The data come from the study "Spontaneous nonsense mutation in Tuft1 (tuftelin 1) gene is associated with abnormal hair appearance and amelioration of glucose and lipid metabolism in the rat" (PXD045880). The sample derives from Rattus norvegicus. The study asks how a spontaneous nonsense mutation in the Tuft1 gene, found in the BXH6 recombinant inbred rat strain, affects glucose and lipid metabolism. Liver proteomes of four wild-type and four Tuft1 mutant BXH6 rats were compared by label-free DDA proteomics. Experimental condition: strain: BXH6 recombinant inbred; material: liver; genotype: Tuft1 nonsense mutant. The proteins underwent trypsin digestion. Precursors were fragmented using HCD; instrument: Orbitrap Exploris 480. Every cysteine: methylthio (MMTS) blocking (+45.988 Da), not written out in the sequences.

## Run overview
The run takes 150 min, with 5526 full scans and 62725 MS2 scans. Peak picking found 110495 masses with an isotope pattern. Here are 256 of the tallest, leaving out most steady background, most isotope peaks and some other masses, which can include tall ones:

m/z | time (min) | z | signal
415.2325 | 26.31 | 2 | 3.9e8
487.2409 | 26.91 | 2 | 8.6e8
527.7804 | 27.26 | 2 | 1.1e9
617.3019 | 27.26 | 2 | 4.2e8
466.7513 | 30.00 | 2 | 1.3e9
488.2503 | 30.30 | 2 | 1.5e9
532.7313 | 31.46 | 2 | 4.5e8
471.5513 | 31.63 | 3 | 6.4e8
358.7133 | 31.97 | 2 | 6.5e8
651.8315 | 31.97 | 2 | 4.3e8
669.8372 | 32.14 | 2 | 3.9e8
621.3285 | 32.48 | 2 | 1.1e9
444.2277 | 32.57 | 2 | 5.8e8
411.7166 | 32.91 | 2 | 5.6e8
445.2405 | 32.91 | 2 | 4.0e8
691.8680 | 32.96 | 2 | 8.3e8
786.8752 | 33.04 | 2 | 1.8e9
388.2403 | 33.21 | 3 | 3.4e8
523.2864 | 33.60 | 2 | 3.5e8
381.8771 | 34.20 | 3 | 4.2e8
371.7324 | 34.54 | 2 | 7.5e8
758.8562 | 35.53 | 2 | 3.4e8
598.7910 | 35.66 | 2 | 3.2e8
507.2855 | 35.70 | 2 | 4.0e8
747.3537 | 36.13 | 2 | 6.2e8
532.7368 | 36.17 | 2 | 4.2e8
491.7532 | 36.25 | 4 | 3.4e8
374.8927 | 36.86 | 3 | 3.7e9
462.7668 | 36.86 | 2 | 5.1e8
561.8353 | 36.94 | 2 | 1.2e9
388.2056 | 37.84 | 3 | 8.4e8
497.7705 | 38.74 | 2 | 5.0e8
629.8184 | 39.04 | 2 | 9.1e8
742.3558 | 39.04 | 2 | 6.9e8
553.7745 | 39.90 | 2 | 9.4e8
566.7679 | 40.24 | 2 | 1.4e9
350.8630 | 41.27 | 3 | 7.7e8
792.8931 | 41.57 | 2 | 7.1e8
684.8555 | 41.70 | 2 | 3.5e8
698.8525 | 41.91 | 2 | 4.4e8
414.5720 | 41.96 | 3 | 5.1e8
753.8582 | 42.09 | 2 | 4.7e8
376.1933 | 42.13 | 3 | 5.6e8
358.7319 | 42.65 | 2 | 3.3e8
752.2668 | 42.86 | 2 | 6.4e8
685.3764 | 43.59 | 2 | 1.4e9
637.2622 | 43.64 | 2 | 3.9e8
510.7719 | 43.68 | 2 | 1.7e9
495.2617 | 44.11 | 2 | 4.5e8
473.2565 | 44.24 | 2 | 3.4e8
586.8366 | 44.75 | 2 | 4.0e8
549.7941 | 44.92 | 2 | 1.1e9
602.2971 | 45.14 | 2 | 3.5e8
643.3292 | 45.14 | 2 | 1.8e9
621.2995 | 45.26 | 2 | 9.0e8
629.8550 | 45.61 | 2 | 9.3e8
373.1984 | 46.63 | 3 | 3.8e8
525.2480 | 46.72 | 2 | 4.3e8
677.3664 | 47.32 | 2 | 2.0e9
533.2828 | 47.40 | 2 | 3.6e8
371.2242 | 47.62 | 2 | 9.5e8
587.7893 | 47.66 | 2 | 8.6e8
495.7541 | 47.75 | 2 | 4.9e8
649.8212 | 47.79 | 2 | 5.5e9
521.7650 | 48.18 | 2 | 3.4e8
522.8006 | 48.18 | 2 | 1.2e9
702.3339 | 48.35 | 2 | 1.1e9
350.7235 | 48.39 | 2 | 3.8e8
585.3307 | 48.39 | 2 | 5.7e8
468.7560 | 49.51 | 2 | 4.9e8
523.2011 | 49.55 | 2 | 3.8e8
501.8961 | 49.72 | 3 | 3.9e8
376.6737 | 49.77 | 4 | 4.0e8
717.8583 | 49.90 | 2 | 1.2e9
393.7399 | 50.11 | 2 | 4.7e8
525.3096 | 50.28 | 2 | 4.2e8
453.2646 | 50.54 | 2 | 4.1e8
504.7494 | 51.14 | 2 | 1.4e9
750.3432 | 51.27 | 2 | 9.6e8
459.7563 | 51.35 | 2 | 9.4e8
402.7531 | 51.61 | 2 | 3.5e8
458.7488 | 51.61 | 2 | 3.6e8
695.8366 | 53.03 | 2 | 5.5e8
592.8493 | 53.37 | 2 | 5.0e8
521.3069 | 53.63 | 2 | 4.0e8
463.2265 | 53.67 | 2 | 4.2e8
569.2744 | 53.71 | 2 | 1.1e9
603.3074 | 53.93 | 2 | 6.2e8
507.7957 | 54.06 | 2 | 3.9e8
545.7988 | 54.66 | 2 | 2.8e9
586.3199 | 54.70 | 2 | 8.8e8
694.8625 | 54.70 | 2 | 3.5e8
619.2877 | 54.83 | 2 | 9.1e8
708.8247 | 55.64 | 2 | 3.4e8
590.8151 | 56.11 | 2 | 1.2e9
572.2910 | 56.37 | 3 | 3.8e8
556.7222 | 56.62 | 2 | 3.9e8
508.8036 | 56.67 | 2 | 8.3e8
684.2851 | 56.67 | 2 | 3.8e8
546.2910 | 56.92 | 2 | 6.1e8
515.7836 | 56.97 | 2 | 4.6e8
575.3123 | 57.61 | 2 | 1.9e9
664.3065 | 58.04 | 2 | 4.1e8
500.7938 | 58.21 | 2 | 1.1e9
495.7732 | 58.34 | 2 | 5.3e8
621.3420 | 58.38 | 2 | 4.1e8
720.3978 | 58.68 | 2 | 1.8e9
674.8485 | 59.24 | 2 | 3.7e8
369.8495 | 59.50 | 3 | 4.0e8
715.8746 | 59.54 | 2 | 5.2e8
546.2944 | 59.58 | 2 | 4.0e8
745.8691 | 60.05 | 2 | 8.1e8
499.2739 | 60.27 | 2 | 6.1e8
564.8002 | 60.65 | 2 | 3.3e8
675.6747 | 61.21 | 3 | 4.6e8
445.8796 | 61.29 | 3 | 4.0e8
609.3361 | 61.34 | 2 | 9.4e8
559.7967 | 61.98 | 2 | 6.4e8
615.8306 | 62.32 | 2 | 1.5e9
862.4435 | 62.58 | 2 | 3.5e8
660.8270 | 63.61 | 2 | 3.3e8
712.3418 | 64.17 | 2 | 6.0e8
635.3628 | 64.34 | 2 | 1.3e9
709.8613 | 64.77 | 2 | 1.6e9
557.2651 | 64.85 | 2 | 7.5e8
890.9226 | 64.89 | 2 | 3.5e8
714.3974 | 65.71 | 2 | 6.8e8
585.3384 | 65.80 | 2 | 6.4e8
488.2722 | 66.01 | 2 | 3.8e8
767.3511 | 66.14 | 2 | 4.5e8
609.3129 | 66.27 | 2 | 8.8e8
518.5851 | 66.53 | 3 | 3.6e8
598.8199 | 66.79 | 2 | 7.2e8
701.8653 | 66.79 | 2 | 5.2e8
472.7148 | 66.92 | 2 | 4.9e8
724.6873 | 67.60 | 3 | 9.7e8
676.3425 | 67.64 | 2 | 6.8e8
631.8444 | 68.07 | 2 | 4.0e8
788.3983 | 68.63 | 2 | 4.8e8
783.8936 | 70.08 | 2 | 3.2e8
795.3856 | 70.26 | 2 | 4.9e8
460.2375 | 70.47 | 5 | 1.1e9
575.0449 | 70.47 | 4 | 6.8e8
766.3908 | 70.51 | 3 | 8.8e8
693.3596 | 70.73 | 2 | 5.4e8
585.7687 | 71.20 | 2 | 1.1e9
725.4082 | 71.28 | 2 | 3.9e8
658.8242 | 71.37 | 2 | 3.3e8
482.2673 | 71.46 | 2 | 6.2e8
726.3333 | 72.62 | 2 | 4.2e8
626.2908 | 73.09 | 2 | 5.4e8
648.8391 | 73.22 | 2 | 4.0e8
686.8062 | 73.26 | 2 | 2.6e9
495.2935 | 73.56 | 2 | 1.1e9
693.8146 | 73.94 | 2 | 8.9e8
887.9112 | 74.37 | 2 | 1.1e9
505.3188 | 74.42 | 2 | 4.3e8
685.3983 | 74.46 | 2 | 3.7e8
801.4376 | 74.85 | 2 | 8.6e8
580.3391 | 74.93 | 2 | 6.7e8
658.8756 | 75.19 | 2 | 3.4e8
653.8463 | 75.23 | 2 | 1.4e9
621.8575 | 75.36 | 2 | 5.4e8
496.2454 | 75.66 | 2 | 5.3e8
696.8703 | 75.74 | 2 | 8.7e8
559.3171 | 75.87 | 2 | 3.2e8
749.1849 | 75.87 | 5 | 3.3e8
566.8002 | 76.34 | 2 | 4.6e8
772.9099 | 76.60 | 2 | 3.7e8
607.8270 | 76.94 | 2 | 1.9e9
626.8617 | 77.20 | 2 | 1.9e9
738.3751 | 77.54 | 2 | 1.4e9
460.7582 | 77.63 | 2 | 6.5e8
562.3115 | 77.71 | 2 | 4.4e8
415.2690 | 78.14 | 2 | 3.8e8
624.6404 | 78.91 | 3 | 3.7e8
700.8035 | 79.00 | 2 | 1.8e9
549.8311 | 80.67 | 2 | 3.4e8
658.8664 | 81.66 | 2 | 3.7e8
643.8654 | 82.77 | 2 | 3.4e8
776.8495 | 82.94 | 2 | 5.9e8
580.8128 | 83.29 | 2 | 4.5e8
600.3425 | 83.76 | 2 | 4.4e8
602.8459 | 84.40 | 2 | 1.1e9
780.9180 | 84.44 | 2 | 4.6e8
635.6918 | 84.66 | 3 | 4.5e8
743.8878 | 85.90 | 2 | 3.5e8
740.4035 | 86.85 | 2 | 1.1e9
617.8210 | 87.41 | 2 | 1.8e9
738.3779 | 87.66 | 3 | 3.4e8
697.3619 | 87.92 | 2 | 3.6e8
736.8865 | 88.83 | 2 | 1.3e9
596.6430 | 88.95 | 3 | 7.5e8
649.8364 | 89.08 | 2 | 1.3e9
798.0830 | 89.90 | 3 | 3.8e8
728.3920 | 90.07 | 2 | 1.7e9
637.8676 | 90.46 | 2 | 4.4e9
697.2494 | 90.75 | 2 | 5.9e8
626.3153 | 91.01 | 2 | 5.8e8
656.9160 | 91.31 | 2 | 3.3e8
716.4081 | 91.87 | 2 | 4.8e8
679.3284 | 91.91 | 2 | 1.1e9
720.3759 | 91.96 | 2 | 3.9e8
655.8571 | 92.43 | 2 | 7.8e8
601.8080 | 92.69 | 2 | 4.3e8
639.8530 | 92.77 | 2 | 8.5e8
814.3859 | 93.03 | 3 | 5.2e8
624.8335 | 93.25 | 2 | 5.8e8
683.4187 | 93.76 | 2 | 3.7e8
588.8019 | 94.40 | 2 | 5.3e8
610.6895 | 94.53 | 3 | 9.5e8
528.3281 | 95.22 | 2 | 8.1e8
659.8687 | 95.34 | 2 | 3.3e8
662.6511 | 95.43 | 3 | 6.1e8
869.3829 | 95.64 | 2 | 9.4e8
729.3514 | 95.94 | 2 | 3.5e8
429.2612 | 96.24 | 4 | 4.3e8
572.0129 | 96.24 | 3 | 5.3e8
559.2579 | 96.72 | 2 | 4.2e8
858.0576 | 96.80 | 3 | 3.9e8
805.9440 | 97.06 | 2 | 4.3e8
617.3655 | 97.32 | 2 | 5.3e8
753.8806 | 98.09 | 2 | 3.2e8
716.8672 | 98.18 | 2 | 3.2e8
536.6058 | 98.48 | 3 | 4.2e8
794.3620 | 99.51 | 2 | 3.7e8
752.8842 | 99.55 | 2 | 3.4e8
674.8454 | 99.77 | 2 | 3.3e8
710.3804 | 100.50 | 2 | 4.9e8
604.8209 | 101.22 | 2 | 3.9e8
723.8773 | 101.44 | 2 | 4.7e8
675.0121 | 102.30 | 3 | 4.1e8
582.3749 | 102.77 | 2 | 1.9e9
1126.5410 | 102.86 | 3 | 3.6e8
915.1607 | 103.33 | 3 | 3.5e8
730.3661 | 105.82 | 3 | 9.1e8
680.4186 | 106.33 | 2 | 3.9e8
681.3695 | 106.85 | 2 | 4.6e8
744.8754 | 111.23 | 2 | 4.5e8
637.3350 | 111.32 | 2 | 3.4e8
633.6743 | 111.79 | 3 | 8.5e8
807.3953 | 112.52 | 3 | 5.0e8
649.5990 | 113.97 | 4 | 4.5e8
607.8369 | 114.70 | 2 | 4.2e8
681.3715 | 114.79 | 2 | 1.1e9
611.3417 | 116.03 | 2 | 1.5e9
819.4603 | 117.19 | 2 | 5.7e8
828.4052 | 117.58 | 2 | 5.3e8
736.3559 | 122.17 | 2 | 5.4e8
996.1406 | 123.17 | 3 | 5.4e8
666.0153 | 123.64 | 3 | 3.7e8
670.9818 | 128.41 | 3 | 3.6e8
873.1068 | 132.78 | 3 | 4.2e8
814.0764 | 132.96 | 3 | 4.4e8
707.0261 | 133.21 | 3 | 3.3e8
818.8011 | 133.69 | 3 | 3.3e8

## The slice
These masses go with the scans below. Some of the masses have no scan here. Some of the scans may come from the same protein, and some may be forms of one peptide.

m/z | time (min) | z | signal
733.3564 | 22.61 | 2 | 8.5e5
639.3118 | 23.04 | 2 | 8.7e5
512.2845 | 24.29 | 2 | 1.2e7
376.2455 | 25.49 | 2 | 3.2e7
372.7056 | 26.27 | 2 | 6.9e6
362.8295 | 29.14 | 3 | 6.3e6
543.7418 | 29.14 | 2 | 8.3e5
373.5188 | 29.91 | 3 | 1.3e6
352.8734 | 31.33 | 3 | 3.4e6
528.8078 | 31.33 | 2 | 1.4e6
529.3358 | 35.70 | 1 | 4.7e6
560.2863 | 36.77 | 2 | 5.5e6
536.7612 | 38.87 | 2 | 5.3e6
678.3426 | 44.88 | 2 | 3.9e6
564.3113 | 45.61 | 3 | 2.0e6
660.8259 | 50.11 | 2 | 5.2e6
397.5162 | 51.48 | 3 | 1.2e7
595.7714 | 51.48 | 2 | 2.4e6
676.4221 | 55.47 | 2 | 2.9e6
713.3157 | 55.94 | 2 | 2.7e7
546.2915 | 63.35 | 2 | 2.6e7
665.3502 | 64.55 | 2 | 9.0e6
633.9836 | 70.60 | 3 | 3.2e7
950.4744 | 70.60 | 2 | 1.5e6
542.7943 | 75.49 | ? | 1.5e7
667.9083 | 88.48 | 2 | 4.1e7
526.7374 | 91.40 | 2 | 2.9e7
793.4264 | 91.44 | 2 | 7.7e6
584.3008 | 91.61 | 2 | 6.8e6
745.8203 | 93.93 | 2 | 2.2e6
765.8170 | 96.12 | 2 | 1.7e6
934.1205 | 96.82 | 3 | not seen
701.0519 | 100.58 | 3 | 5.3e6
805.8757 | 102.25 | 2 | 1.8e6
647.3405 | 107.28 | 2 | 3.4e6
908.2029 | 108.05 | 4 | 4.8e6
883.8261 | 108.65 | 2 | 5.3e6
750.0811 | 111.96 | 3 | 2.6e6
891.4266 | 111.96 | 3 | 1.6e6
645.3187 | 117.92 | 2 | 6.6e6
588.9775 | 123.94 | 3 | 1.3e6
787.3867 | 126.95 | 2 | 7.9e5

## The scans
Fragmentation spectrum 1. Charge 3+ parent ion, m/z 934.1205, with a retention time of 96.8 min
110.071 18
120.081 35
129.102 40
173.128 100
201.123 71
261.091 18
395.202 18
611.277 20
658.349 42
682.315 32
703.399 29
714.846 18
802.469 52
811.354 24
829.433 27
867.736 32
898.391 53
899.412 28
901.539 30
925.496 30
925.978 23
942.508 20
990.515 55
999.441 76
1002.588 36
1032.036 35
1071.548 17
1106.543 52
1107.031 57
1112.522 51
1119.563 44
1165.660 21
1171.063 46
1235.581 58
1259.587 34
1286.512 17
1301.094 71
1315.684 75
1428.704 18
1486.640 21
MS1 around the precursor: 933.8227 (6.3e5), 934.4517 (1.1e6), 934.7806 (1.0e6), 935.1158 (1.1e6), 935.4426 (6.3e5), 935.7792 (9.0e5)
Proposed peptide: KLSEEEILENQDLFLTSEATDYGR
How sure: 0.99
From: Reticulocalbin-2 (Rcn2, Q62703)
What each peak is: 395.20 y3, 611.28 y5, 682.32 y6, 811.35 y7, 898.39 y8, 999.44 y9, 1112.52 y10, 1259.59 y11, 829.43 b7, 942.51 b8, 1071.55 b9, 1428.70 b12, 714.85 b12++, 925.50 b8-NH3, 120.08 immonium F

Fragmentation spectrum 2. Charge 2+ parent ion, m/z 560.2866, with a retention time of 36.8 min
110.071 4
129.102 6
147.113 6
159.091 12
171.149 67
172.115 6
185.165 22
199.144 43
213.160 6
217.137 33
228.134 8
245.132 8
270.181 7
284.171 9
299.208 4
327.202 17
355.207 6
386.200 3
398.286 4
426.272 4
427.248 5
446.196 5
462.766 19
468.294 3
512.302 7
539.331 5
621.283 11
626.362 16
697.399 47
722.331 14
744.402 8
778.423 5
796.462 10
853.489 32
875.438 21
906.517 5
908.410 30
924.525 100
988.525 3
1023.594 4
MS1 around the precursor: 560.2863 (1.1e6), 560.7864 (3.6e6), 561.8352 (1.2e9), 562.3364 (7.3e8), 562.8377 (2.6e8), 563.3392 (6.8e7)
Proposed peptide: MIMNNIQQK
How sure: 0.90
From: SEC24 homolog D, COPII coat complex component (ENSRNOG00000070921, A0A8I6AII2)
What each peak is: 147.11 y1, 744.40 y6, 875.44 y7, 988.53 y8, 245.13 b2, 129.10 y1-H2O, 386.20 y3-NH3, 217.14 a2

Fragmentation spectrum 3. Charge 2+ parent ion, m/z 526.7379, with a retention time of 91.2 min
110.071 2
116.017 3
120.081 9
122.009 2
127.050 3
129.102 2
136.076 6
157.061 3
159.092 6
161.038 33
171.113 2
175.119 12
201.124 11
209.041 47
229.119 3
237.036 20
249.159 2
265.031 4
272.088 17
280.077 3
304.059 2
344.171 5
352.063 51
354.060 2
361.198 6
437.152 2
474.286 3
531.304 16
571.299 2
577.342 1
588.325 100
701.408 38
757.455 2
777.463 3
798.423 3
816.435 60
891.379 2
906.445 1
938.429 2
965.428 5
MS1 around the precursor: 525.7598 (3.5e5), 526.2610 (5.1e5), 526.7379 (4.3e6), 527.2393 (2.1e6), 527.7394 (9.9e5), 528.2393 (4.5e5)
Proposed peptide: SCDLGGLWR
How sure: 0.99
From: Flavin-containing monooxygenase 1 (Fmo1, P36365)
What each peak is: 175.12 y1, 361.20 y2, 474.29 y3, 531.30 y4, 588.33 y5, 701.41 y6, 816.44 y7, 965.43 y8, 237.04 b2, 352.06 b3, 344.17 y2-NH3, 571.30 y5-NH3, 798.42 y7-H2O, 209.04 a2, 171.11 internal-LG, 201.12 internal-DL-CO, 229.12 internal-DL, 265.03 internal-CD, 159.09 immonium W

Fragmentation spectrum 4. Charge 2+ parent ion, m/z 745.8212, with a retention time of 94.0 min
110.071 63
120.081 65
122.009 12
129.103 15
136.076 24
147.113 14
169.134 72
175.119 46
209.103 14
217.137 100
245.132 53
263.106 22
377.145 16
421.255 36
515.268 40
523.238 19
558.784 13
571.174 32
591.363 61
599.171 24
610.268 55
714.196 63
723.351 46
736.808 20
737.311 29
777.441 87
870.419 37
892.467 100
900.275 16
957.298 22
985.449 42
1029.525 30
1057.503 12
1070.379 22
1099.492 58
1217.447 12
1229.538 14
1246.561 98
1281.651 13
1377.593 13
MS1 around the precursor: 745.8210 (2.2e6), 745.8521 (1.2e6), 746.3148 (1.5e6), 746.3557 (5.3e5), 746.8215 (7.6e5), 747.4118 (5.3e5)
Proposed peptide: [Gln->pyro-Glu]-QNCSHDWGIFVR
How sure: 0.99
From: RNA helicase (Rig1, A0A8I6GKW7)
What each peak is: 175.12 y1, 421.26 y3, 591.36 y5, 777.44 y6, 892.47 y7, 1029.53 y8, 515.27 y8++, 558.78 y9++, 599.17 b5, 714.20 b6, 900.28 b7, 957.30 b8, 1070.38 b9, 1217.45 b10, 571.17 a5, 736.81 precursor-H2O++, 737.31 precursor-NH3++, 110.07 immonium H, 120.08 immonium F
Probably mixed in: LMFNDFLSSSSDK, charge 2, m/z 745.85; its peaks: 147.11 y1, 245.13 b2, 523.24 y5, 610.27 y6, 723.35 y7, 870.42 y8, 985.45 y9, 1099.49 y10, 1246.56 y11, 1377.59 y12

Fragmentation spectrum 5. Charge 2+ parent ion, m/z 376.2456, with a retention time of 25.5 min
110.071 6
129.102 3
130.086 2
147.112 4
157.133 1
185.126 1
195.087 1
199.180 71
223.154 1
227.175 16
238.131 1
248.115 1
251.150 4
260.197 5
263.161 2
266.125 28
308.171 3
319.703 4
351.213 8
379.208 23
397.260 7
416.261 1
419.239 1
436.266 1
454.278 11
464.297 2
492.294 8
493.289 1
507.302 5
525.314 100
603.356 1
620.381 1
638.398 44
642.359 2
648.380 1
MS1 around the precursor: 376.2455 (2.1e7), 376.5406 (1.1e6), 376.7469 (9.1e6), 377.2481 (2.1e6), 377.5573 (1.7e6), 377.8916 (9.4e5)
Proposed peptide: LLAGHLK
How sure: 0.99
From: Adenine phosphoribosyltransferase (Aprt, P36972)
What each peak is: 147.11 y1, 260.20 y2, 397.26 y3, 454.28 y4, 525.31 y5, 263.16 y5++, 638.40 y6, 319.70 y6++, 227.18 b2, 492.29 b5, 129.10 y1-H2O, 130.09 y1-NH3, 436.27 y4-H2O, 199.18 a2, 464.30 a5, 195.09 internal-GH, 223.15 internal-HL-CO, 251.15 internal-HL, 266.13 internal-AGH, 308.17 internal-GHL, 379.21 internal-LAGH, 110.07 immonium H

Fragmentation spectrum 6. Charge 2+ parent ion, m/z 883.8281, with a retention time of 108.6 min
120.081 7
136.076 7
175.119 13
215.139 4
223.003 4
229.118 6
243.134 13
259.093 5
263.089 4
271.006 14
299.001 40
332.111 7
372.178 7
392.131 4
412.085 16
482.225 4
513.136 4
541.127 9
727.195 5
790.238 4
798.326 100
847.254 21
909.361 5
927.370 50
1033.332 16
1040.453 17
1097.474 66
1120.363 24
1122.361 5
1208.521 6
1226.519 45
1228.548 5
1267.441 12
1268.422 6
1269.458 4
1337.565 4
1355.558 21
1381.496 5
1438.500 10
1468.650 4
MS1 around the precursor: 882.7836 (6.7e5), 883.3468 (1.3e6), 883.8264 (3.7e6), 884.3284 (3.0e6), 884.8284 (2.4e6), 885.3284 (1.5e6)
Proposed peptide: CCLEEGLEPTCFER
How sure: 0.99
From: Flavin-containing monooxygenase 1 (Fmo1, P36365)
What each peak is: 175.12 y1, 798.33 y6, 927.37 y7, 1040.45 y8, 1097.47 y9, 1226.52 y10, 1355.56 y11, 1468.65 y12, 299.00 b2, 412.09 b3, 541.13 b4, 727.20 b6, 909.36 y7-H2O, 271.01 a2, 513.14 a4, 215.14 internal-LE-CO, 243.13 internal-LE, 259.09 internal-EE, 263.09 internal-CL, 372.18 internal-LEE, 392.13 internal-CLE, 120.08 immonium F
Probably mixed in: LDVGNFSWGSECCTR, charge 2, m/z 883.35; its peaks: 229.12 b2, 790.24 y6, 847.25 y7, 1033.33 y8, 1120.36 y9, 1267.44 y10, 1438.50 y12

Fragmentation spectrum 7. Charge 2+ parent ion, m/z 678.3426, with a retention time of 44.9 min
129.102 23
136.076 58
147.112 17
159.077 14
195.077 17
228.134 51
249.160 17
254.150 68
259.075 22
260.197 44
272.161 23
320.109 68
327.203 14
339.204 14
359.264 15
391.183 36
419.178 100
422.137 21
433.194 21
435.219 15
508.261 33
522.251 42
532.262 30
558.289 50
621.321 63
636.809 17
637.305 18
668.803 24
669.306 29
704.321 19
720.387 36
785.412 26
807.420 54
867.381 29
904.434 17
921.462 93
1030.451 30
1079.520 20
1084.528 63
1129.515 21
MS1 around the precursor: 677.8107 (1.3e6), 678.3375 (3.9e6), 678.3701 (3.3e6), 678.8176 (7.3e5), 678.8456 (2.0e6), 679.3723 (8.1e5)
Proposed peptide: ASLYNSVVSNSSK
How sure: 0.99
From: Flavin-containing monooxygenase 1 (Fmo1, P36365)
What each peak is: 147.11 y1, 522.25 y5, 621.32 y6, 720.39 y7, 807.42 y8, 1084.53 y10, 159.08 b2, 272.16 b3, 435.22 b4, 921.46 b9, 129.10 y1-H2O, 254.15 b3-H2O, 904.43 b9-NH3, 136.08 immonium Y

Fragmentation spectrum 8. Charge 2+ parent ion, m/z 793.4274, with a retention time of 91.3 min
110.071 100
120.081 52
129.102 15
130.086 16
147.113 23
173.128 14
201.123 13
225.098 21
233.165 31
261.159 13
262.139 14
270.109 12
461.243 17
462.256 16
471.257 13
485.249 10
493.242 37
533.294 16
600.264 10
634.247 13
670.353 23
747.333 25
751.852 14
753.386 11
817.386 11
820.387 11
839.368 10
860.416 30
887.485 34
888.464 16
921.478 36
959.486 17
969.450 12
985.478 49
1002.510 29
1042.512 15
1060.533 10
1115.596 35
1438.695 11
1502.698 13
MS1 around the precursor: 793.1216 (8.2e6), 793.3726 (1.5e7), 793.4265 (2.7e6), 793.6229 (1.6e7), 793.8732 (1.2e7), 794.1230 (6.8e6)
Proposed peptide: SLGNVIDPDTIISGGK
How sure: 0.90
From: Isoleucine--tRNA ligase, mitochondrial (Iars2, A0A0G2K261)
What each peak is: 147.11 y1, 261.16 y3, 887.49 y9, 1002.51 y10, 1115.60 y11, 201.12 b2, 471.26 b5, 129.10 y1-H2O, 130.09 y1-NH3, 985.48 y10-NH3, 493.24 y10-NH3++, 173.13 a2

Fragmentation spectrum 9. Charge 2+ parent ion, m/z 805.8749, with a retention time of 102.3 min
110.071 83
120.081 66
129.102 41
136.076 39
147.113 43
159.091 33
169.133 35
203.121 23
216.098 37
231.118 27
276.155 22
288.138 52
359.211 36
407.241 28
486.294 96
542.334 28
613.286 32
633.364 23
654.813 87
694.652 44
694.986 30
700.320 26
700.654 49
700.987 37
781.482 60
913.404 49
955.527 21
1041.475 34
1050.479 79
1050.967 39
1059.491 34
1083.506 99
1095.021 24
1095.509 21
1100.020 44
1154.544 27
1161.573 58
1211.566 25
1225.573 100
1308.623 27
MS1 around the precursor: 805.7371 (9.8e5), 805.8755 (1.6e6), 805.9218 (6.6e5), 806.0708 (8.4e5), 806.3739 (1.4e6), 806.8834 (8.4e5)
Proposed peptide: STGGPGAGLCMFPLEK
How sure: 0.99
From: Plexin-B2 (Plxnb2, A6K7K6)
What each peak is: 147.11 y1, 276.16 y2, 486.29 y4, 633.36 y5, 913.40 y7, 1083.51 y9, 1154.54 y10, 1211.57 y11, 1308.62 y12, 654.81 y12++, 129.10 y1-H2O, 216.10 internal-TGG, 120.08 immonium F

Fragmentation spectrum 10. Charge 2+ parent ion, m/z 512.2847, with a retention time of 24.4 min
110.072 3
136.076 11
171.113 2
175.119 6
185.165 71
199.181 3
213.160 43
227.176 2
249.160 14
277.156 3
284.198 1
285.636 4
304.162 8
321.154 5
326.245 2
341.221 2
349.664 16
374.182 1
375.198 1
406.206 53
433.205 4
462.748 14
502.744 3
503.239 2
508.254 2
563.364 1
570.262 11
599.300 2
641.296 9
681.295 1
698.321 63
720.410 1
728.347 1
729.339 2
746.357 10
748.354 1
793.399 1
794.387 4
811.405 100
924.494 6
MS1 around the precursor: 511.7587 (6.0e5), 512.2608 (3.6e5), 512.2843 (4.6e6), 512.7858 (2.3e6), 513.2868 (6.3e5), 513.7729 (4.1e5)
Proposed peptide: VILGAHEER
How sure: 0.99
From: Plasminogen (Plg, Q01177)
What each peak is: 175.12 y1, 304.16 y2, 433.21 y3, 570.26 y4, 285.64 y4++, 641.30 y5, 321.15 y5++, 698.32 y6, 349.66 y6++, 811.41 y7, 406.21 y7++, 924.49 y8, 462.75 y8++, 213.16 b2, 326.25 b3, 720.41 b7, 681.30 y6-NH3, 793.40 y7-H2O, 794.39 y7-NH3, 185.17 a2, 171.11 internal-LG, 199.18 internal-IL-CO, 227.18 internal-IL, 284.20 internal-ILG, 110.07 immonium H

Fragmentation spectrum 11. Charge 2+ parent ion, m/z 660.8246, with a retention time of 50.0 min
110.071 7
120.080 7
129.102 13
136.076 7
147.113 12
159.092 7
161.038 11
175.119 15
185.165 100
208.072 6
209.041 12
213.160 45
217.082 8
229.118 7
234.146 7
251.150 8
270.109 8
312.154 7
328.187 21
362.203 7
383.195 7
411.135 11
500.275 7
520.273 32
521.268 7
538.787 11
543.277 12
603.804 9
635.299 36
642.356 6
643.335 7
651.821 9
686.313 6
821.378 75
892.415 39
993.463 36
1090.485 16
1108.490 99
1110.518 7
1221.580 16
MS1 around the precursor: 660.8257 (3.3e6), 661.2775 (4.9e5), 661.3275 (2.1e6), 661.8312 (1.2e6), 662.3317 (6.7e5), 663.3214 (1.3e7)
Proposed peptide: VLDTAWDGTQSK
How sure: 0.99
From: Spectrin beta chain, non-erythrocytic 2 (Sptbn2, Q9QWN8)
What each peak is: 147.11 y1, 234.15 y2, 362.20 y3, 520.27 y5, 635.30 y6, 821.38 y7, 892.42 y8, 993.46 y9, 1108.49 y10, 1221.58 y11, 213.16 b2, 328.19 b3, 500.28 b5, 129.10 y1-H2O, 1090.49 y10-H2O, 185.17 a2, 651.82 precursor-H2O++, 217.08 internal-DT, 229.12 internal-LD, 159.09 immonium W

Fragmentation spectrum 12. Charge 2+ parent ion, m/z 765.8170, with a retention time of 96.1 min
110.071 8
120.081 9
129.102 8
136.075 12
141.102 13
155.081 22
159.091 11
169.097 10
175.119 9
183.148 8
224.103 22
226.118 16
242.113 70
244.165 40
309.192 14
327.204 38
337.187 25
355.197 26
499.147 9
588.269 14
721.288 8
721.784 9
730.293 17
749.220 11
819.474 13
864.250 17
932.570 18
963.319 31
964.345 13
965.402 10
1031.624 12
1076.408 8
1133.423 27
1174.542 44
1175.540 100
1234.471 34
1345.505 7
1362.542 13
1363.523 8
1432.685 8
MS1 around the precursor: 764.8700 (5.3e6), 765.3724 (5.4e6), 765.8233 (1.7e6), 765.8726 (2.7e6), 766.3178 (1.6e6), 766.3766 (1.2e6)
Proposed peptide: APQTGIVDECCFR
How sure: 0.99
From: Insulin-like growth factor 1 (Igf1, P08025)
What each peak is: 175.12 y1, 749.22 y5, 864.25 y6, 963.32 y7, 1076.41 y8, 1133.42 y9, 1234.47 y10, 1362.54 y11, 730.29 y12++, 169.10 b2, 1345.51 y11-NH3, 721.29 y12-H2O++, 721.78 y12-NH3++, 141.10 a2, 120.08 immonium F

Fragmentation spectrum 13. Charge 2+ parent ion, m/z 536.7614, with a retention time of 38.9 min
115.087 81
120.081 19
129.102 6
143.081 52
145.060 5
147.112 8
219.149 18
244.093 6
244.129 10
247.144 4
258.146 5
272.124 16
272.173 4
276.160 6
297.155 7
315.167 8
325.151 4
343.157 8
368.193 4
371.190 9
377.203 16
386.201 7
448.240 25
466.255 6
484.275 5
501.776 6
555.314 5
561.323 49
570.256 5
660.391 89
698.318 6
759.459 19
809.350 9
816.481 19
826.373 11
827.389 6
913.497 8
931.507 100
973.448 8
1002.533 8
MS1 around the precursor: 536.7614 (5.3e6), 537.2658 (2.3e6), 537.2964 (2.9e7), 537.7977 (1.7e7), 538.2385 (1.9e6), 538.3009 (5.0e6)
Proposed peptide: VFQQMYEK
How sure: 0.90
From: Isoleucine--tRNA ligase, mitochondrial (Iars2, A0A0G2K261)
What each peak is: 147.11 y1, 276.16 y2, 570.26 y4, 698.32 y5, 826.37 y6, 973.45 y7, 247.14 b2, 129.10 y1-H2O, 258.15 y2-H2O, 809.35 y6-NH3, 219.15 a2, 120.08 immonium F

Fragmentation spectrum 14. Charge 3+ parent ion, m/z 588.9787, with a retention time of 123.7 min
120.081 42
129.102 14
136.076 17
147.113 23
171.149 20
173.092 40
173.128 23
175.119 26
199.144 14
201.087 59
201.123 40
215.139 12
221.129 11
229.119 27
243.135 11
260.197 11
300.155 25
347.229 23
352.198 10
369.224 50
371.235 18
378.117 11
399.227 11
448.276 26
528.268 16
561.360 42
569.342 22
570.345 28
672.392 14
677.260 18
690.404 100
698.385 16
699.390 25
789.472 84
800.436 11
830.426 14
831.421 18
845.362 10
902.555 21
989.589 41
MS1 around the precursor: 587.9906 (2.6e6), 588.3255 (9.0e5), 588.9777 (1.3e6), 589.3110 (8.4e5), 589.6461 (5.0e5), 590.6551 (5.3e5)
Proposed peptide: AEVVECVSLVELTSLK
How sure: 0.99
From: Adenine phosphoribosyltransferase (Aprt, P36972)
What each peak is: 147.11 y1, 260.20 y2, 347.23 y3, 448.28 y4, 561.36 y5, 690.40 y6, 789.47 y7, 902.56 y8, 989.59 y9, 201.09 b2, 300.16 b3, 399.23 b4, 528.27 b5, 677.26 b6, 129.10 y1-H2O, 672.39 y6-H2O, 173.09 a2, 171.15 internal-VV-CO, 173.13 internal-SL-CO, 199.14 internal-VV, 201.12 internal-SL, 215.14 internal-LT, 229.12 internal-EV, 243.14 internal-EL, 378.12 internal-VEC

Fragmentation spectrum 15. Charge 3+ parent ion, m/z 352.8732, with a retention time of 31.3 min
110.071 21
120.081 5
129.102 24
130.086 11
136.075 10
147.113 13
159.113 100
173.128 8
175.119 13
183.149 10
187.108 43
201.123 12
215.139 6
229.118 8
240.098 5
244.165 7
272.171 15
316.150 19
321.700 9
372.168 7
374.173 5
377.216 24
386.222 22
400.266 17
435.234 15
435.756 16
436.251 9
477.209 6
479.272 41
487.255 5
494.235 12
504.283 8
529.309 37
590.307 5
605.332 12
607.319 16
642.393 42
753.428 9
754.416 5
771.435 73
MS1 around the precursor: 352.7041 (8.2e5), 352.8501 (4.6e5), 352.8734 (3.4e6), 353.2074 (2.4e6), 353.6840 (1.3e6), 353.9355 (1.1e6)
Proposed peptide: VSVEIEKPR
How sure: 0.99
From: Ketohexokinase (Khk, Q02974)
What each peak is: 175.12 y1, 272.17 y2, 400.27 y3, 529.31 y4, 642.39 y5, 321.70 y5++, 771.44 y6, 386.22 y6++, 435.76 y7++, 479.27 y8++, 187.11 b2, 753.43 y6-H2O, 754.42 y6-NH3, 377.22 y6-H2O++, 159.11 a2, 201.12 internal-VE-CO, 229.12 internal-VE, 316.15 internal-SVE

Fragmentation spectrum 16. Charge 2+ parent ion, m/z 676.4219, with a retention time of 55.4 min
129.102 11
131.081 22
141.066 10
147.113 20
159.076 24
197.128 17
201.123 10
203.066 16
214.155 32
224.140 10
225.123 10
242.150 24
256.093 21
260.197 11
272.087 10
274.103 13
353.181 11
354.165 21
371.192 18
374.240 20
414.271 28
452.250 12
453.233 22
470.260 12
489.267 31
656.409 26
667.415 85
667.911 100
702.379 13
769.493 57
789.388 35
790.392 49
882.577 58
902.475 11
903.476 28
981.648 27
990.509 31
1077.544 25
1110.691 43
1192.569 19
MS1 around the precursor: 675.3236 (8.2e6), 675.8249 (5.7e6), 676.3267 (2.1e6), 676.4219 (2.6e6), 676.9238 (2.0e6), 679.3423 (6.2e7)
Proposed peptide: QLEVILNKPGLK
How sure: 0.99
From: Aldo-keto reductase family 1 member D1 (Akr1d1, P31210)
What each peak is: 147.11 y1, 260.20 y2, 414.27 y4, 656.41 y6, 769.49 y7, 882.58 y8, 981.65 y9, 1110.69 y10, 242.15 b2, 371.19 b3, 470.26 b4, 129.10 y1-H2O, 224.14 b2-H2O, 225.12 b2-NH3, 353.18 b3-H2O, 354.17 b3-NH3, 452.25 b4-H2O, 453.23 b4-NH3, 214.16 a2, 667.42 precursor-H2O++, 667.91 precursor-NH3++

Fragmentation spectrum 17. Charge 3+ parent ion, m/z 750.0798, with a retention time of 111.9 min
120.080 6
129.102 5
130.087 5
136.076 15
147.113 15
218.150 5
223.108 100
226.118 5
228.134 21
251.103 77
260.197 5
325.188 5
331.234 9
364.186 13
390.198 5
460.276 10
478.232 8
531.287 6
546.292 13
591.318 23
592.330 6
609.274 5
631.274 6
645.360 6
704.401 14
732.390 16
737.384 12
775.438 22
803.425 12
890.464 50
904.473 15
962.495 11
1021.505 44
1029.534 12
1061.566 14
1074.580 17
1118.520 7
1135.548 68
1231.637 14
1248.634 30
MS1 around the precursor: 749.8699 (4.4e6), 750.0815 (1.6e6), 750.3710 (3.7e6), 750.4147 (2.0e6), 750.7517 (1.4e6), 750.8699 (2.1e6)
Proposed peptide: LGGSPDPLPQVIGLTASVGVGDAK
How sure: 0.99
From: RNA helicase (Rig1, A0A8I6GKW7)
What each peak is: 147.11 y1, 218.15 y2, 390.20 y4, 546.29 y6, 645.36 y7, 732.39 y8, 803.43 y9, 904.47 y10, 1074.58 y12, 228.13 b3, 737.38 b8, 962.50 b10, 1061.57 b11, 129.10 y1-H2O, 130.09 y1-NH3, 325.19 internal-PQV
Probably mixed in: SYLNMDAIMEAIK, charge 2, m/z 749.87; its peaks: 251.10 b2, 260.20 y2, 331.23 y3, 364.19 b3, 460.28 y4, 478.23 b4, 591.32 y5, 609.27 b5, 704.40 y6, 775.44 y7, 890.46 y8, 1021.51 y9, 1135.55 y10, 1248.63 y11

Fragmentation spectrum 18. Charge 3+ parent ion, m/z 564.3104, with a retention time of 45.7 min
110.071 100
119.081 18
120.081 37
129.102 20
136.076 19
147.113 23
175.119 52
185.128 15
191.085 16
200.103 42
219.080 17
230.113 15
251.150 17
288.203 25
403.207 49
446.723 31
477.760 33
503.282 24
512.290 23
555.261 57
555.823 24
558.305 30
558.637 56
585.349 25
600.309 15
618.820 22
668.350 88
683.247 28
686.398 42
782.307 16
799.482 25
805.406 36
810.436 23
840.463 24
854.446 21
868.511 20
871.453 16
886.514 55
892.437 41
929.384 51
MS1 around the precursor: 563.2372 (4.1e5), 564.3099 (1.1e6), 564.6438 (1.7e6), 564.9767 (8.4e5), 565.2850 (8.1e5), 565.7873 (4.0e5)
Proposed peptide: RLPAFTLSHLENHR
How sure: 0.99
From: BOS complex subunit NCLN (Ncln, Q5XIA1)
What each peak is: 175.12 y1, 555.26 y4, 668.35 y5, 805.41 y6, 403.21 y6++, 892.44 y7, 446.72 y7++, 585.35 b5, 686.40 b6, 799.48 b7, 886.51 b8, 512.29 b9++, 868.51 b8-H2O, 503.28 b9-H2O++, 558.31 precursor-H2O+++, 558.64 precursor-NH3+++, 251.15 internal-HL, 110.07 immonium H, 120.08 immonium F

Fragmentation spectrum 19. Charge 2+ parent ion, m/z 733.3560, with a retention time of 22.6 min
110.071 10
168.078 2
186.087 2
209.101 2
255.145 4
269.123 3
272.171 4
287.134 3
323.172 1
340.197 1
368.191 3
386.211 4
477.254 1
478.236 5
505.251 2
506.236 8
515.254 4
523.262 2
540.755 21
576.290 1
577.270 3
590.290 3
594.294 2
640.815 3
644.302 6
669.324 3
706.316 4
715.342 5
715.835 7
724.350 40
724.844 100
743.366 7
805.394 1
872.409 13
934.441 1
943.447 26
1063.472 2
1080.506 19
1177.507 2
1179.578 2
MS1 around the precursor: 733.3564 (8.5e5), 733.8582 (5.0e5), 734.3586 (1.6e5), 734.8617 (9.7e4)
Proposed peptide: QGTVHAEVEENPR
How sure: 0.99
From: Mitochondrial import inner membrane translocase subunit Tim21 (Timm21, Q5U2X7)
What each peak is: 272.17 y2, 386.21 y3, 515.25 y4, 644.30 y5, 743.37 y6, 872.41 y7, 943.45 y8, 1179.58 y10, 590.29 y10++, 640.82 y11++, 669.32 y12++, 186.09 b2, 287.13 b3, 523.26 b5, 594.29 b6, 1080.51 b10, 540.76 b10++, 255.15 y2-NH3, 168.08 b2-H2O, 269.12 b3-H2O, 368.19 b4-H2O, 505.25 b5-H2O, 506.24 b5-NH3, 576.29 b6-H2O, 577.27 b6-NH3, 706.32 b7-NH3, 1063.47 b10-NH3, 1177.51 b11-NH3, 724.35 precursor-H2O++, 724.84 precursor-NH3++, 209.10 internal-HA, 110.07 immonium H

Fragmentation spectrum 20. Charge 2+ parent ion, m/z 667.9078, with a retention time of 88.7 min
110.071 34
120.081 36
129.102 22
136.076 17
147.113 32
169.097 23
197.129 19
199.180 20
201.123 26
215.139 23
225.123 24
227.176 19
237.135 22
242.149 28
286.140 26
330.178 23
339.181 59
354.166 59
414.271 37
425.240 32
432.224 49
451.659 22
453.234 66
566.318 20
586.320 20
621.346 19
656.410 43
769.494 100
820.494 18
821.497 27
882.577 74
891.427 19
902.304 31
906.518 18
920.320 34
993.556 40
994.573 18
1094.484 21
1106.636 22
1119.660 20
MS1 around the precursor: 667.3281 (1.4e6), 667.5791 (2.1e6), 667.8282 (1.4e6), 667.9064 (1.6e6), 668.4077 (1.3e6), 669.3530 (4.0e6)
Against scan 16, the neutral mass is about 17.03 Da lighter. Recurring here: that scan's y1, y4, y6, y7 and y8. Shifted by that mass: that scan's b2 to 225.12, b3 to 354.17, b4 to 453.23.
Proposed peptide: [Gln->pyro-Glu]-QLEVILNKPGLK
How sure: 0.99
From: Aldo-keto reductase family 1 member D1 (Akr1d1, P31210)
What each peak is: 147.11 y1, 414.27 y4, 656.41 y6, 769.49 y7, 882.58 y8, 225.12 b2, 354.17 b3, 453.23 b4, 566.32 b5, 129.10 y1-H2O, 197.13 a2, 425.24 a4

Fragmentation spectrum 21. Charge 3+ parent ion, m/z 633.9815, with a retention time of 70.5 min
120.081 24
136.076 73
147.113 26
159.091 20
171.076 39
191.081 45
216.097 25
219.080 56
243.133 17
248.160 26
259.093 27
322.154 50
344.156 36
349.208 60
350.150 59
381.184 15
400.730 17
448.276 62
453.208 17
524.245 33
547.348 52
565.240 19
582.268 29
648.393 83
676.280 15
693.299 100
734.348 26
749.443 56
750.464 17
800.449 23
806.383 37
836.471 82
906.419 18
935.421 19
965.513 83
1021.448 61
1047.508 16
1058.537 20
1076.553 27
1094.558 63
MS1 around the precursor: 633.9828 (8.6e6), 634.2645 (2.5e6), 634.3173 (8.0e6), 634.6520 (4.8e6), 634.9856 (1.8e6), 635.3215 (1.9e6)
Proposed peptide: YWSQQIEESTTVVTTK
How sure: 0.99
From: Keratin, type I cytoskeletal 18 (Krt18, Q5BJY9) (or a close relative)
What each peak is: 147.11 y1, 248.16 y2, 349.21 y3, 448.28 y4, 547.35 y5, 648.39 y6, 749.44 y7, 836.47 y8, 965.51 y9, 1094.56 y10, 350.15 b2, 565.24 b4, 693.30 b5, 806.38 b6, 935.42 b7, 1076.55 y10-H2O, 322.15 a2, 216.10 internal-SQ, 243.13 internal-IE, 259.09 internal-EE, 344.16 internal-SQQ, 136.08 immonium Y, 159.09 immonium W

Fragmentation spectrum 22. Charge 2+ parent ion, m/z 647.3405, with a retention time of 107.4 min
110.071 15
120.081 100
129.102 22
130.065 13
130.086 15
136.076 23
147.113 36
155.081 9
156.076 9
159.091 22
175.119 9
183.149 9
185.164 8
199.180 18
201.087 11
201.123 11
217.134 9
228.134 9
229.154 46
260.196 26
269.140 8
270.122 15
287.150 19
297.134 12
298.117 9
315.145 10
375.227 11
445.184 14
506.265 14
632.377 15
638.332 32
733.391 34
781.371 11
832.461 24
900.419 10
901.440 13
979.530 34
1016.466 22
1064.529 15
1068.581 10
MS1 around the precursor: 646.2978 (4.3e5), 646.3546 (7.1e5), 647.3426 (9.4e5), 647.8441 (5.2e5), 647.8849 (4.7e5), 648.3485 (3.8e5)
Proposed peptide: QWFVNIMDIK
How sure: 0.99
From: Isoleucine--tRNA ligase, mitochondrial (Iars2, A0A0G2K261)
What each peak is: 147.11 y1, 260.20 y2, 375.23 y3, 506.27 y4, 733.39 y6, 832.46 y7, 979.53 y8, 315.15 b2, 129.10 y1-H2O, 130.09 y1-NH3, 297.13 b2-H2O, 298.12 b2-NH3, 445.18 b3-NH3, 901.44 b7-H2O, 1016.47 b8-H2O, 287.15 a2, 638.33 precursor-H2O++, 228.13 internal-NI, 120.08 immonium F, 159.09 immonium W

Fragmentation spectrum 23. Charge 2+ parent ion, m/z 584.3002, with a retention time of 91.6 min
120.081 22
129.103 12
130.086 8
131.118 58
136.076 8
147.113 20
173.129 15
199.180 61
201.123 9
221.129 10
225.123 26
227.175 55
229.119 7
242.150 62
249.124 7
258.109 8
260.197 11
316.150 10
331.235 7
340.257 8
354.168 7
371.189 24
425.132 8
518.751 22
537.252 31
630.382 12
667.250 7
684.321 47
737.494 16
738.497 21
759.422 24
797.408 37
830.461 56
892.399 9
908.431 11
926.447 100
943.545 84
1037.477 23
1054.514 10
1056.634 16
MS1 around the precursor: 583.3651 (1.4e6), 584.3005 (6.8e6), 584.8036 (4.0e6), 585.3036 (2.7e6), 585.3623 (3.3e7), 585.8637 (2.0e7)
Proposed peptide: LQELFGCAIK
How sure: 0.99
From: Arginine--tRNA ligase, cytoplasmic (Rars1, P40329)
What each peak is: 147.11 y1, 260.20 y2, 331.24 y3, 537.25 y5, 684.32 y6, 797.41 y7, 926.45 y8, 1054.51 y9, 242.15 b2, 371.19 b3, 129.10 y1-H2O, 130.09 y1-NH3, 908.43 y8-H2O, 1037.48 y9-NH3, 518.75 y9-H2O++, 225.12 b2-NH3, 354.17 b3-NH3, 258.11 internal-QE, 425.13 internal-FGCA, 120.08 immonium F

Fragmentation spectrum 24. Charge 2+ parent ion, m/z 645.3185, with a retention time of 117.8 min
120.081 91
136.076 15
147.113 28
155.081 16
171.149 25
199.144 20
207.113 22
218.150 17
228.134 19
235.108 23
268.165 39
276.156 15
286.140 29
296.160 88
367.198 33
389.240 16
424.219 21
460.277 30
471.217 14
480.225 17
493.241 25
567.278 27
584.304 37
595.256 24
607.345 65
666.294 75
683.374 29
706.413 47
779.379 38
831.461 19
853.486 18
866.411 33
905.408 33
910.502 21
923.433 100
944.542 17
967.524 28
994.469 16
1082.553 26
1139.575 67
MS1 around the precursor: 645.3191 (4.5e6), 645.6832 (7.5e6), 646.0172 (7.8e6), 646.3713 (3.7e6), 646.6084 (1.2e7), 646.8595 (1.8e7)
Proposed peptide: [Gln->pyro-Glu]-QLAAGSIADCLAK
How sure: 0.99
From: Plasminogen (Plg, Q01177)
What each peak is: 147.11 y1, 218.15 y2, 595.26 y5, 666.29 y6, 779.38 y7, 866.41 y8, 923.43 y9, 994.47 y10, 296.16 b3, 367.20 b4, 424.22 b5, 207.11 b2-H2O, 493.24 b6-H2O, 268.17 a3
Probably mixed in: LNAGEVVIGDGGFVFALEK, charge 3, m/z 645.68; its peaks: 228.13 b2, 276.16 y2, 389.24 y3, 460.28 y4, 584.30 b6, 607.35 y5, 683.37 b7, 706.41 y6, 853.49 y7, 910.50 y8, 967.52 y9, 1082.55 b12, 1139.58 y11

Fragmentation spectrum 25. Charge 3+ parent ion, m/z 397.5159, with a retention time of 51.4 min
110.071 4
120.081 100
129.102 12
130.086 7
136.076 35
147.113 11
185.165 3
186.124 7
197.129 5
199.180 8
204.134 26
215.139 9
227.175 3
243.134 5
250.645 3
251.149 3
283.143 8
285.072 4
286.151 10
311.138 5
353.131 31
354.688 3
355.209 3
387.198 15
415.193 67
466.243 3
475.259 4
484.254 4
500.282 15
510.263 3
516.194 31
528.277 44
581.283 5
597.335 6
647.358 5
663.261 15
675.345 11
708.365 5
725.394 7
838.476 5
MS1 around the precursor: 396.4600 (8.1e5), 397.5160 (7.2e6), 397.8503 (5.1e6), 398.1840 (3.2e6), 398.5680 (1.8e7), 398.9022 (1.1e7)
Proposed peptide: REEIFYCGK
How sure: 0.99
From: Aldo-keto reductase family 1 member D1 (Akr1d1, P31210)
What each peak is: 147.11 y1, 204.13 y2, 353.13 y3, 516.19 y4, 663.26 y5, 286.15 b2, 415.19 b3, 528.28 b4, 675.35 b5, 129.10 y1-H2O, 130.09 y1-NH3, 186.12 y2-H2O, 510.26 b4-H2O, 387.20 a3, 500.28 a4, 215.14 internal-EI-CO, 243.13 internal-EI, 283.14 internal-FY-CO, 311.14 internal-FY, 120.08 immonium F, 136.08 immonium Y

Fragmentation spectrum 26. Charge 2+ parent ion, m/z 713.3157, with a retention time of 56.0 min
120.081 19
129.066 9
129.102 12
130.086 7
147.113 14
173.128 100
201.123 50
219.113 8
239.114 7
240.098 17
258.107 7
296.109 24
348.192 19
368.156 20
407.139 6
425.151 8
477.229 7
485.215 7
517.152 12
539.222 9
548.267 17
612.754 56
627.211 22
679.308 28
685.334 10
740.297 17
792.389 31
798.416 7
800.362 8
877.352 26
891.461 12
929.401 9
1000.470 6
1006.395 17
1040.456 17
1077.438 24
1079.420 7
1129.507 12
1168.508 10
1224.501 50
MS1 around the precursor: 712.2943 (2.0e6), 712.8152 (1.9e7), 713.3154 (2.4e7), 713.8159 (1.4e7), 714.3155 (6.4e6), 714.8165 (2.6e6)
Proposed peptide: EQQCVIMAENSK
How sure: 0.99
From: Plasminogen (Plg, Q01177)
What each peak is: 147.11 y1, 348.19 y3, 477.23 y4, 548.27 y5, 679.31 y6, 792.39 y7, 891.46 y8, 1040.46 y9, 1168.51 y10, 258.11 b2, 129.10 y1-H2O, 130.09 y1-NH3, 240.10 b2-H2O, 368.16 b3-H2O, 517.15 b4-H2O

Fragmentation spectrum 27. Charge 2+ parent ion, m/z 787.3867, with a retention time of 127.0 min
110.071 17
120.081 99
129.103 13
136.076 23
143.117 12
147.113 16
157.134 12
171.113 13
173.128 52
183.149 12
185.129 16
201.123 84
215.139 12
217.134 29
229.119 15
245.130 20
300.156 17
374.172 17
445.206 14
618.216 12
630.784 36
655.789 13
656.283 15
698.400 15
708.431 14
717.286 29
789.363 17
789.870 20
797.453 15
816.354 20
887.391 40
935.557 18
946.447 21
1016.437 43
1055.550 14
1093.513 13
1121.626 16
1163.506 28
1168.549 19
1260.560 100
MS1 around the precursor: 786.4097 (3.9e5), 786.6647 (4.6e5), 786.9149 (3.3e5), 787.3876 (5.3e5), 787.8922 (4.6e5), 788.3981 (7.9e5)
Proposed peptide: SILPFEAVVCMYR
How sure: 0.99
From: Retinol dehydrogenase 10 (Rdh10, Q80ZF7)
What each peak is: 618.22 y4, 717.29 y5, 816.35 y6, 887.39 y7, 1016.44 y8, 1163.51 y9, 1260.56 y10, 630.78 y10++, 201.12 b2, 173.13 a2, 143.12 internal-AV-CO, 171.11 internal-AV, 217.13 internal-PF-CO, 245.13 internal-PF, 300.16 internal-EAV, 374.17 internal-PFE, 445.21 internal-PFEA, 120.08 immonium F, 136.08 immonium Y

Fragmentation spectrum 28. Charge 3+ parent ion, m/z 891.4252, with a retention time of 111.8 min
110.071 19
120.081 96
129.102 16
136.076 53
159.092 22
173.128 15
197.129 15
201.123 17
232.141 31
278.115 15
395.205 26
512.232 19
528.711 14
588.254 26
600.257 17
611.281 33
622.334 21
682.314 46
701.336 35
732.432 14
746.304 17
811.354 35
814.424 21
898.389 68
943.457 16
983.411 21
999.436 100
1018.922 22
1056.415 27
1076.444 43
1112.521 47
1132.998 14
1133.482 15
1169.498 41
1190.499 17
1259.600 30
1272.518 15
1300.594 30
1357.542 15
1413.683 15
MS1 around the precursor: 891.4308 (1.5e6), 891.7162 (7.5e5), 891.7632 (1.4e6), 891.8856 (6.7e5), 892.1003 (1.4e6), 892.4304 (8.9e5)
Against scan 1, the neutral mass is about 128.09 Da lighter. The peaks in common include scan 1's y3, y5, y6, y7, y8, y9, y10 and y11. Shifted by that mass: that scan's b7 to 701.34 (b6 here), b8 to 814.42 (b7 here), b9 to 943.46 (b8 here), b12 to 1300.59 (b11 here).
Proposed peptide: LSEEEILENQDLFLTSEATDYGR
How sure: 0.99
From: Reticulocalbin-2 (Rcn2, Q62703)
What each peak is: 232.14 y2, 395.21 y3, 611.28 y5, 682.31 y6, 811.35 y7, 898.39 y8, 999.44 y9, 1112.52 y10, 1259.60 y11, 201.12 b2, 588.25 b5, 701.34 b6, 814.42 b7, 943.46 b8, 1300.59 b11, 1413.68 b12, 173.13 a2, 120.08 immonium F, 136.08 immonium Y

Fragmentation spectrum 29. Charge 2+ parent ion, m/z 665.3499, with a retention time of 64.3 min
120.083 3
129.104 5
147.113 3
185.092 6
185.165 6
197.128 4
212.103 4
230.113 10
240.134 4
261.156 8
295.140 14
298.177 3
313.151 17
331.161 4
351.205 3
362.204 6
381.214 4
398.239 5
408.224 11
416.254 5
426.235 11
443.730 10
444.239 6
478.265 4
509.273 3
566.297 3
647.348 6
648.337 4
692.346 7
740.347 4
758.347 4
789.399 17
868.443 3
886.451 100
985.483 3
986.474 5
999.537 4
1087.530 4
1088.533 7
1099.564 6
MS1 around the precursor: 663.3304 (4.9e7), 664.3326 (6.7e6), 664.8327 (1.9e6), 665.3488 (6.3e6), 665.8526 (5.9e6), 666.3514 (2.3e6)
Proposed peptide: GATTLPPPSVMMK
How sure: 0.99
From: Flavin-containing monooxygenase 1 (Fmo1, P36365)
What each peak is: 147.11 y1, 692.35 y6, 789.40 y7, 886.45 y8, 443.73 y8++, 999.54 y9, 230.11 b3, 331.16 b4, 868.44 y8-H2O, 212.10 b3-H2O, 313.15 b4-H2O, 426.24 b5-H2O, 185.09 internal-PS, 381.21 internal-PPSV, 478.27 internal-PPPSV

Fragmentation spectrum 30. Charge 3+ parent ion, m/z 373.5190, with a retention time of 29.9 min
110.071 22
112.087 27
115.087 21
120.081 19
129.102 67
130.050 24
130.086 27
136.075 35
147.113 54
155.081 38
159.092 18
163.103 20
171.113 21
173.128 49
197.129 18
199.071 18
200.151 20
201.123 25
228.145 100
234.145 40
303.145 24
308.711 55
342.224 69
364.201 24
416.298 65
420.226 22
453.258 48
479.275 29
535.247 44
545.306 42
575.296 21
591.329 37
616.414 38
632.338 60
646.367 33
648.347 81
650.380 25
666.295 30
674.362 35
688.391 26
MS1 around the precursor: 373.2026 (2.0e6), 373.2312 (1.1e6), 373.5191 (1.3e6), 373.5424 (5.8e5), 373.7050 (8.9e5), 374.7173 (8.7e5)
Proposed peptide: RAPQMDWSK
How sure: 0.99
From: Na(+)/H(+) exchange regulatory cofactor NHE-RF1 (Nherf1, Q9JJ19)
What each peak is: 147.11 y1, 234.15 y2, 420.23 y3, 535.25 y4, 666.30 y5, 228.15 b2, 163.10 b3++, 453.26 b4, 129.10 y1-H2O, 130.09 y1-NH3, 200.15 a2, 112.09 immonium R-NH3, 159.09 immonium W

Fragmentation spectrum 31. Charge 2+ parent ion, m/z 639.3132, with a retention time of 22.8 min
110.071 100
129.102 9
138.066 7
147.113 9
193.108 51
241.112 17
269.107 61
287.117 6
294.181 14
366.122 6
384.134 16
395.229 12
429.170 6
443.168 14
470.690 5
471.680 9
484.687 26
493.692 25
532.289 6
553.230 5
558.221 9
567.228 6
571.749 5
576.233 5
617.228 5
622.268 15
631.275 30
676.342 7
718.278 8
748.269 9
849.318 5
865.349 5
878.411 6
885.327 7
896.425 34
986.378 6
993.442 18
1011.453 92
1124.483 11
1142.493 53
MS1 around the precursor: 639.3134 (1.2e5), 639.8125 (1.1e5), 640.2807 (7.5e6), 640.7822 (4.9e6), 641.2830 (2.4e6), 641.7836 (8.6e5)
Proposed peptide: unassigned

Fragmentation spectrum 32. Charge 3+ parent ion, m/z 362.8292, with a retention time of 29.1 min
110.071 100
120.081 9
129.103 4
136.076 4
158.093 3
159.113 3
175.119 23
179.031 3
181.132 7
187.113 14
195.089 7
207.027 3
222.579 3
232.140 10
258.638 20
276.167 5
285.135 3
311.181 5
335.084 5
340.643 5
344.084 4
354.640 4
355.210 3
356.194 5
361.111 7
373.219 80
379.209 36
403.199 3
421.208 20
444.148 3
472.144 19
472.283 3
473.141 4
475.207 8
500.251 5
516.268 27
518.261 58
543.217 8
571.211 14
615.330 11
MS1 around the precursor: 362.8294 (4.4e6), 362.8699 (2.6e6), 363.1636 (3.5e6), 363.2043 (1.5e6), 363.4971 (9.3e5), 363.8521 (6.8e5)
Proposed peptide: HGCQVHFGR
How sure: 0.99
From: Glycogen [starch] synthase, liver (Gys2, P17625)
What each peak is: 175.12 y1, 232.14 y2, 379.21 y3, 516.27 y4, 258.64 y4++, 615.33 y5, 475.21 y8++, 195.09 b2, 344.08 b3, 472.14 b4, 571.21 b5, 354.64 b6++, 158.09 y1-NH3, 444.15 a4, 543.22 a5, 179.03 internal-GC-CO, 207.03 internal-GC, 285.14 internal-HF, 335.08 internal-GCQ, 110.07 immonium H, 120.08 immonium F

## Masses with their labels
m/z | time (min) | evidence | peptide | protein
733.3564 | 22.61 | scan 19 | QGTVHAEVEENPR | Timm21
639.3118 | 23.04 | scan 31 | unassigned | -
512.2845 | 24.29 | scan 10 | VILGAHEER | Plg
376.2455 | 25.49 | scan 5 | LLAGHLK | Aprt
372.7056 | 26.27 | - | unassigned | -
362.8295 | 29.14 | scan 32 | HGCQVHFGR | Gys2
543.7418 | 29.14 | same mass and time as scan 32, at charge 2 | HGCQVHFGR | Gys2
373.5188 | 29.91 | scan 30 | RAPQMDWSK | Nherf1
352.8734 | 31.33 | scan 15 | VSVEIEKPR | Khk
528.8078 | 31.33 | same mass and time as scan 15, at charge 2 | VSVEIEKPR | Khk
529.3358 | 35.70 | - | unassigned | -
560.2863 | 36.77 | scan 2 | MIMNNIQQK | SEC24 homolog D, COPII coat complex component (A0A8I6AII2)
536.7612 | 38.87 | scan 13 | VFQQMYEK | Iars2
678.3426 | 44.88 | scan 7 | ASLYNSVVSNSSK | Fmo1
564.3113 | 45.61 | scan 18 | RLPAFTLSHLENHR | Ncln
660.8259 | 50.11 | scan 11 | VLDTAWDGTQSK | Sptbn2
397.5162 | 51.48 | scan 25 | REEIFYCGK | Akr1d1
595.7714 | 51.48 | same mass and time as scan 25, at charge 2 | REEIFYCGK | Akr1d1
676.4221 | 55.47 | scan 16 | QLEVILNKPGLK | Akr1d1
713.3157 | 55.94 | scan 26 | EQQCVIMAENSK | Plg
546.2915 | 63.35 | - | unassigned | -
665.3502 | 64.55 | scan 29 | GATTLPPPSVMMK | Fmo1
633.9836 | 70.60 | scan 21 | YWSQQIEESTTVVTTK | Krt18 (or a close relative)
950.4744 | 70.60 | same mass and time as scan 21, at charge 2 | YWSQQIEESTTVVTTK | Krt18 (or a close relative)
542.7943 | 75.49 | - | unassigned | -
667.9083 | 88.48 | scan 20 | [Gln->pyro-Glu]-QLEVILNKPGLK | Akr1d1
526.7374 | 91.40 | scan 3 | SCDLGGLWR | Fmo1
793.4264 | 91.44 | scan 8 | SLGNVIDPDTIISGGK | Iars2
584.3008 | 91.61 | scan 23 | LQELFGCAIK | Rars1
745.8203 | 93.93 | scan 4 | [Gln->pyro-Glu]-QNCSHDWGIFVR | Rig1
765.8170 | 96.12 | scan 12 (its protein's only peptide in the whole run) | APQTGIVDECCFR | Igf1 (rests on one peptide)
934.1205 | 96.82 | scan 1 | KLSEEEILENQDLFLTSEATDYGR | Rcn2
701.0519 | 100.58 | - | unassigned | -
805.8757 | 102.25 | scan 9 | STGGPGAGLCMFPLEK | Plxnb2
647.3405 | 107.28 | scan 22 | QWFVNIMDIK | Iars2
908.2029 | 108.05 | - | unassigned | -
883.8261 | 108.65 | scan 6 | CCLEEGLEPTCFER | Fmo1
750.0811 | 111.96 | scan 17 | LGGSPDPLPQVIGLTASVGVGDAK | Rig1
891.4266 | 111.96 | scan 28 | LSEEEILENQDLFLTSEATDYGR | Rcn2
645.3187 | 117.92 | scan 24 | [Gln->pyro-Glu]-QLAAGSIADCLAK | Plg
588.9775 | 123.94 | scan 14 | AEVVECVSLVELTSLK | Aprt
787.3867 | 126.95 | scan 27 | SILPFEAVVCMYR | Rdh10

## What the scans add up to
- Scans 1 and 28: 2 peptides of Reticulocalbin-2 (Rcn2, Q62703). These scans cover residues 285-308 of its 320 residues.
- Scans 3, 6, 7 and 29: 4 peptides of Flavin-containing monooxygenase 1 (Fmo1, P36365). These scans cover residues 20-42, 52-64 and 395-407 of its 532 residues.
- Scans 4 and 17: 2 peptides of RNA helicase (Rig1, A0A8I6GKW7). These scans cover residues 396-419 and 868-879 of its 926 residues.
- Scans 5 and 14: 2 peptides of Adenine phosphoribosyltransferase (Aprt, P36972). These scans cover residues 45-51 and 148-163 of its 180 residues.
- Scans 8, 13 and 22: 3 peptides of Isoleucine--tRNA ligase, mitochondrial (Iars2, A0A0G2K261). These scans cover residues 226-233, 480-489 and 668-683 of its 986 residues.
- Scans 10, 24 and 26: 3 peptides of Plasminogen (Plg, Q01177). These scans cover residues 40-52, 70-81 and 637-645 of its 812 residues.
- Scans 16, 20 and 25: 2 peptides of Aldo-keto reductase family 1 member D1 (Akr1d1, P31210). These scans cover residues 78-86 and 174-185 of its 326 residues.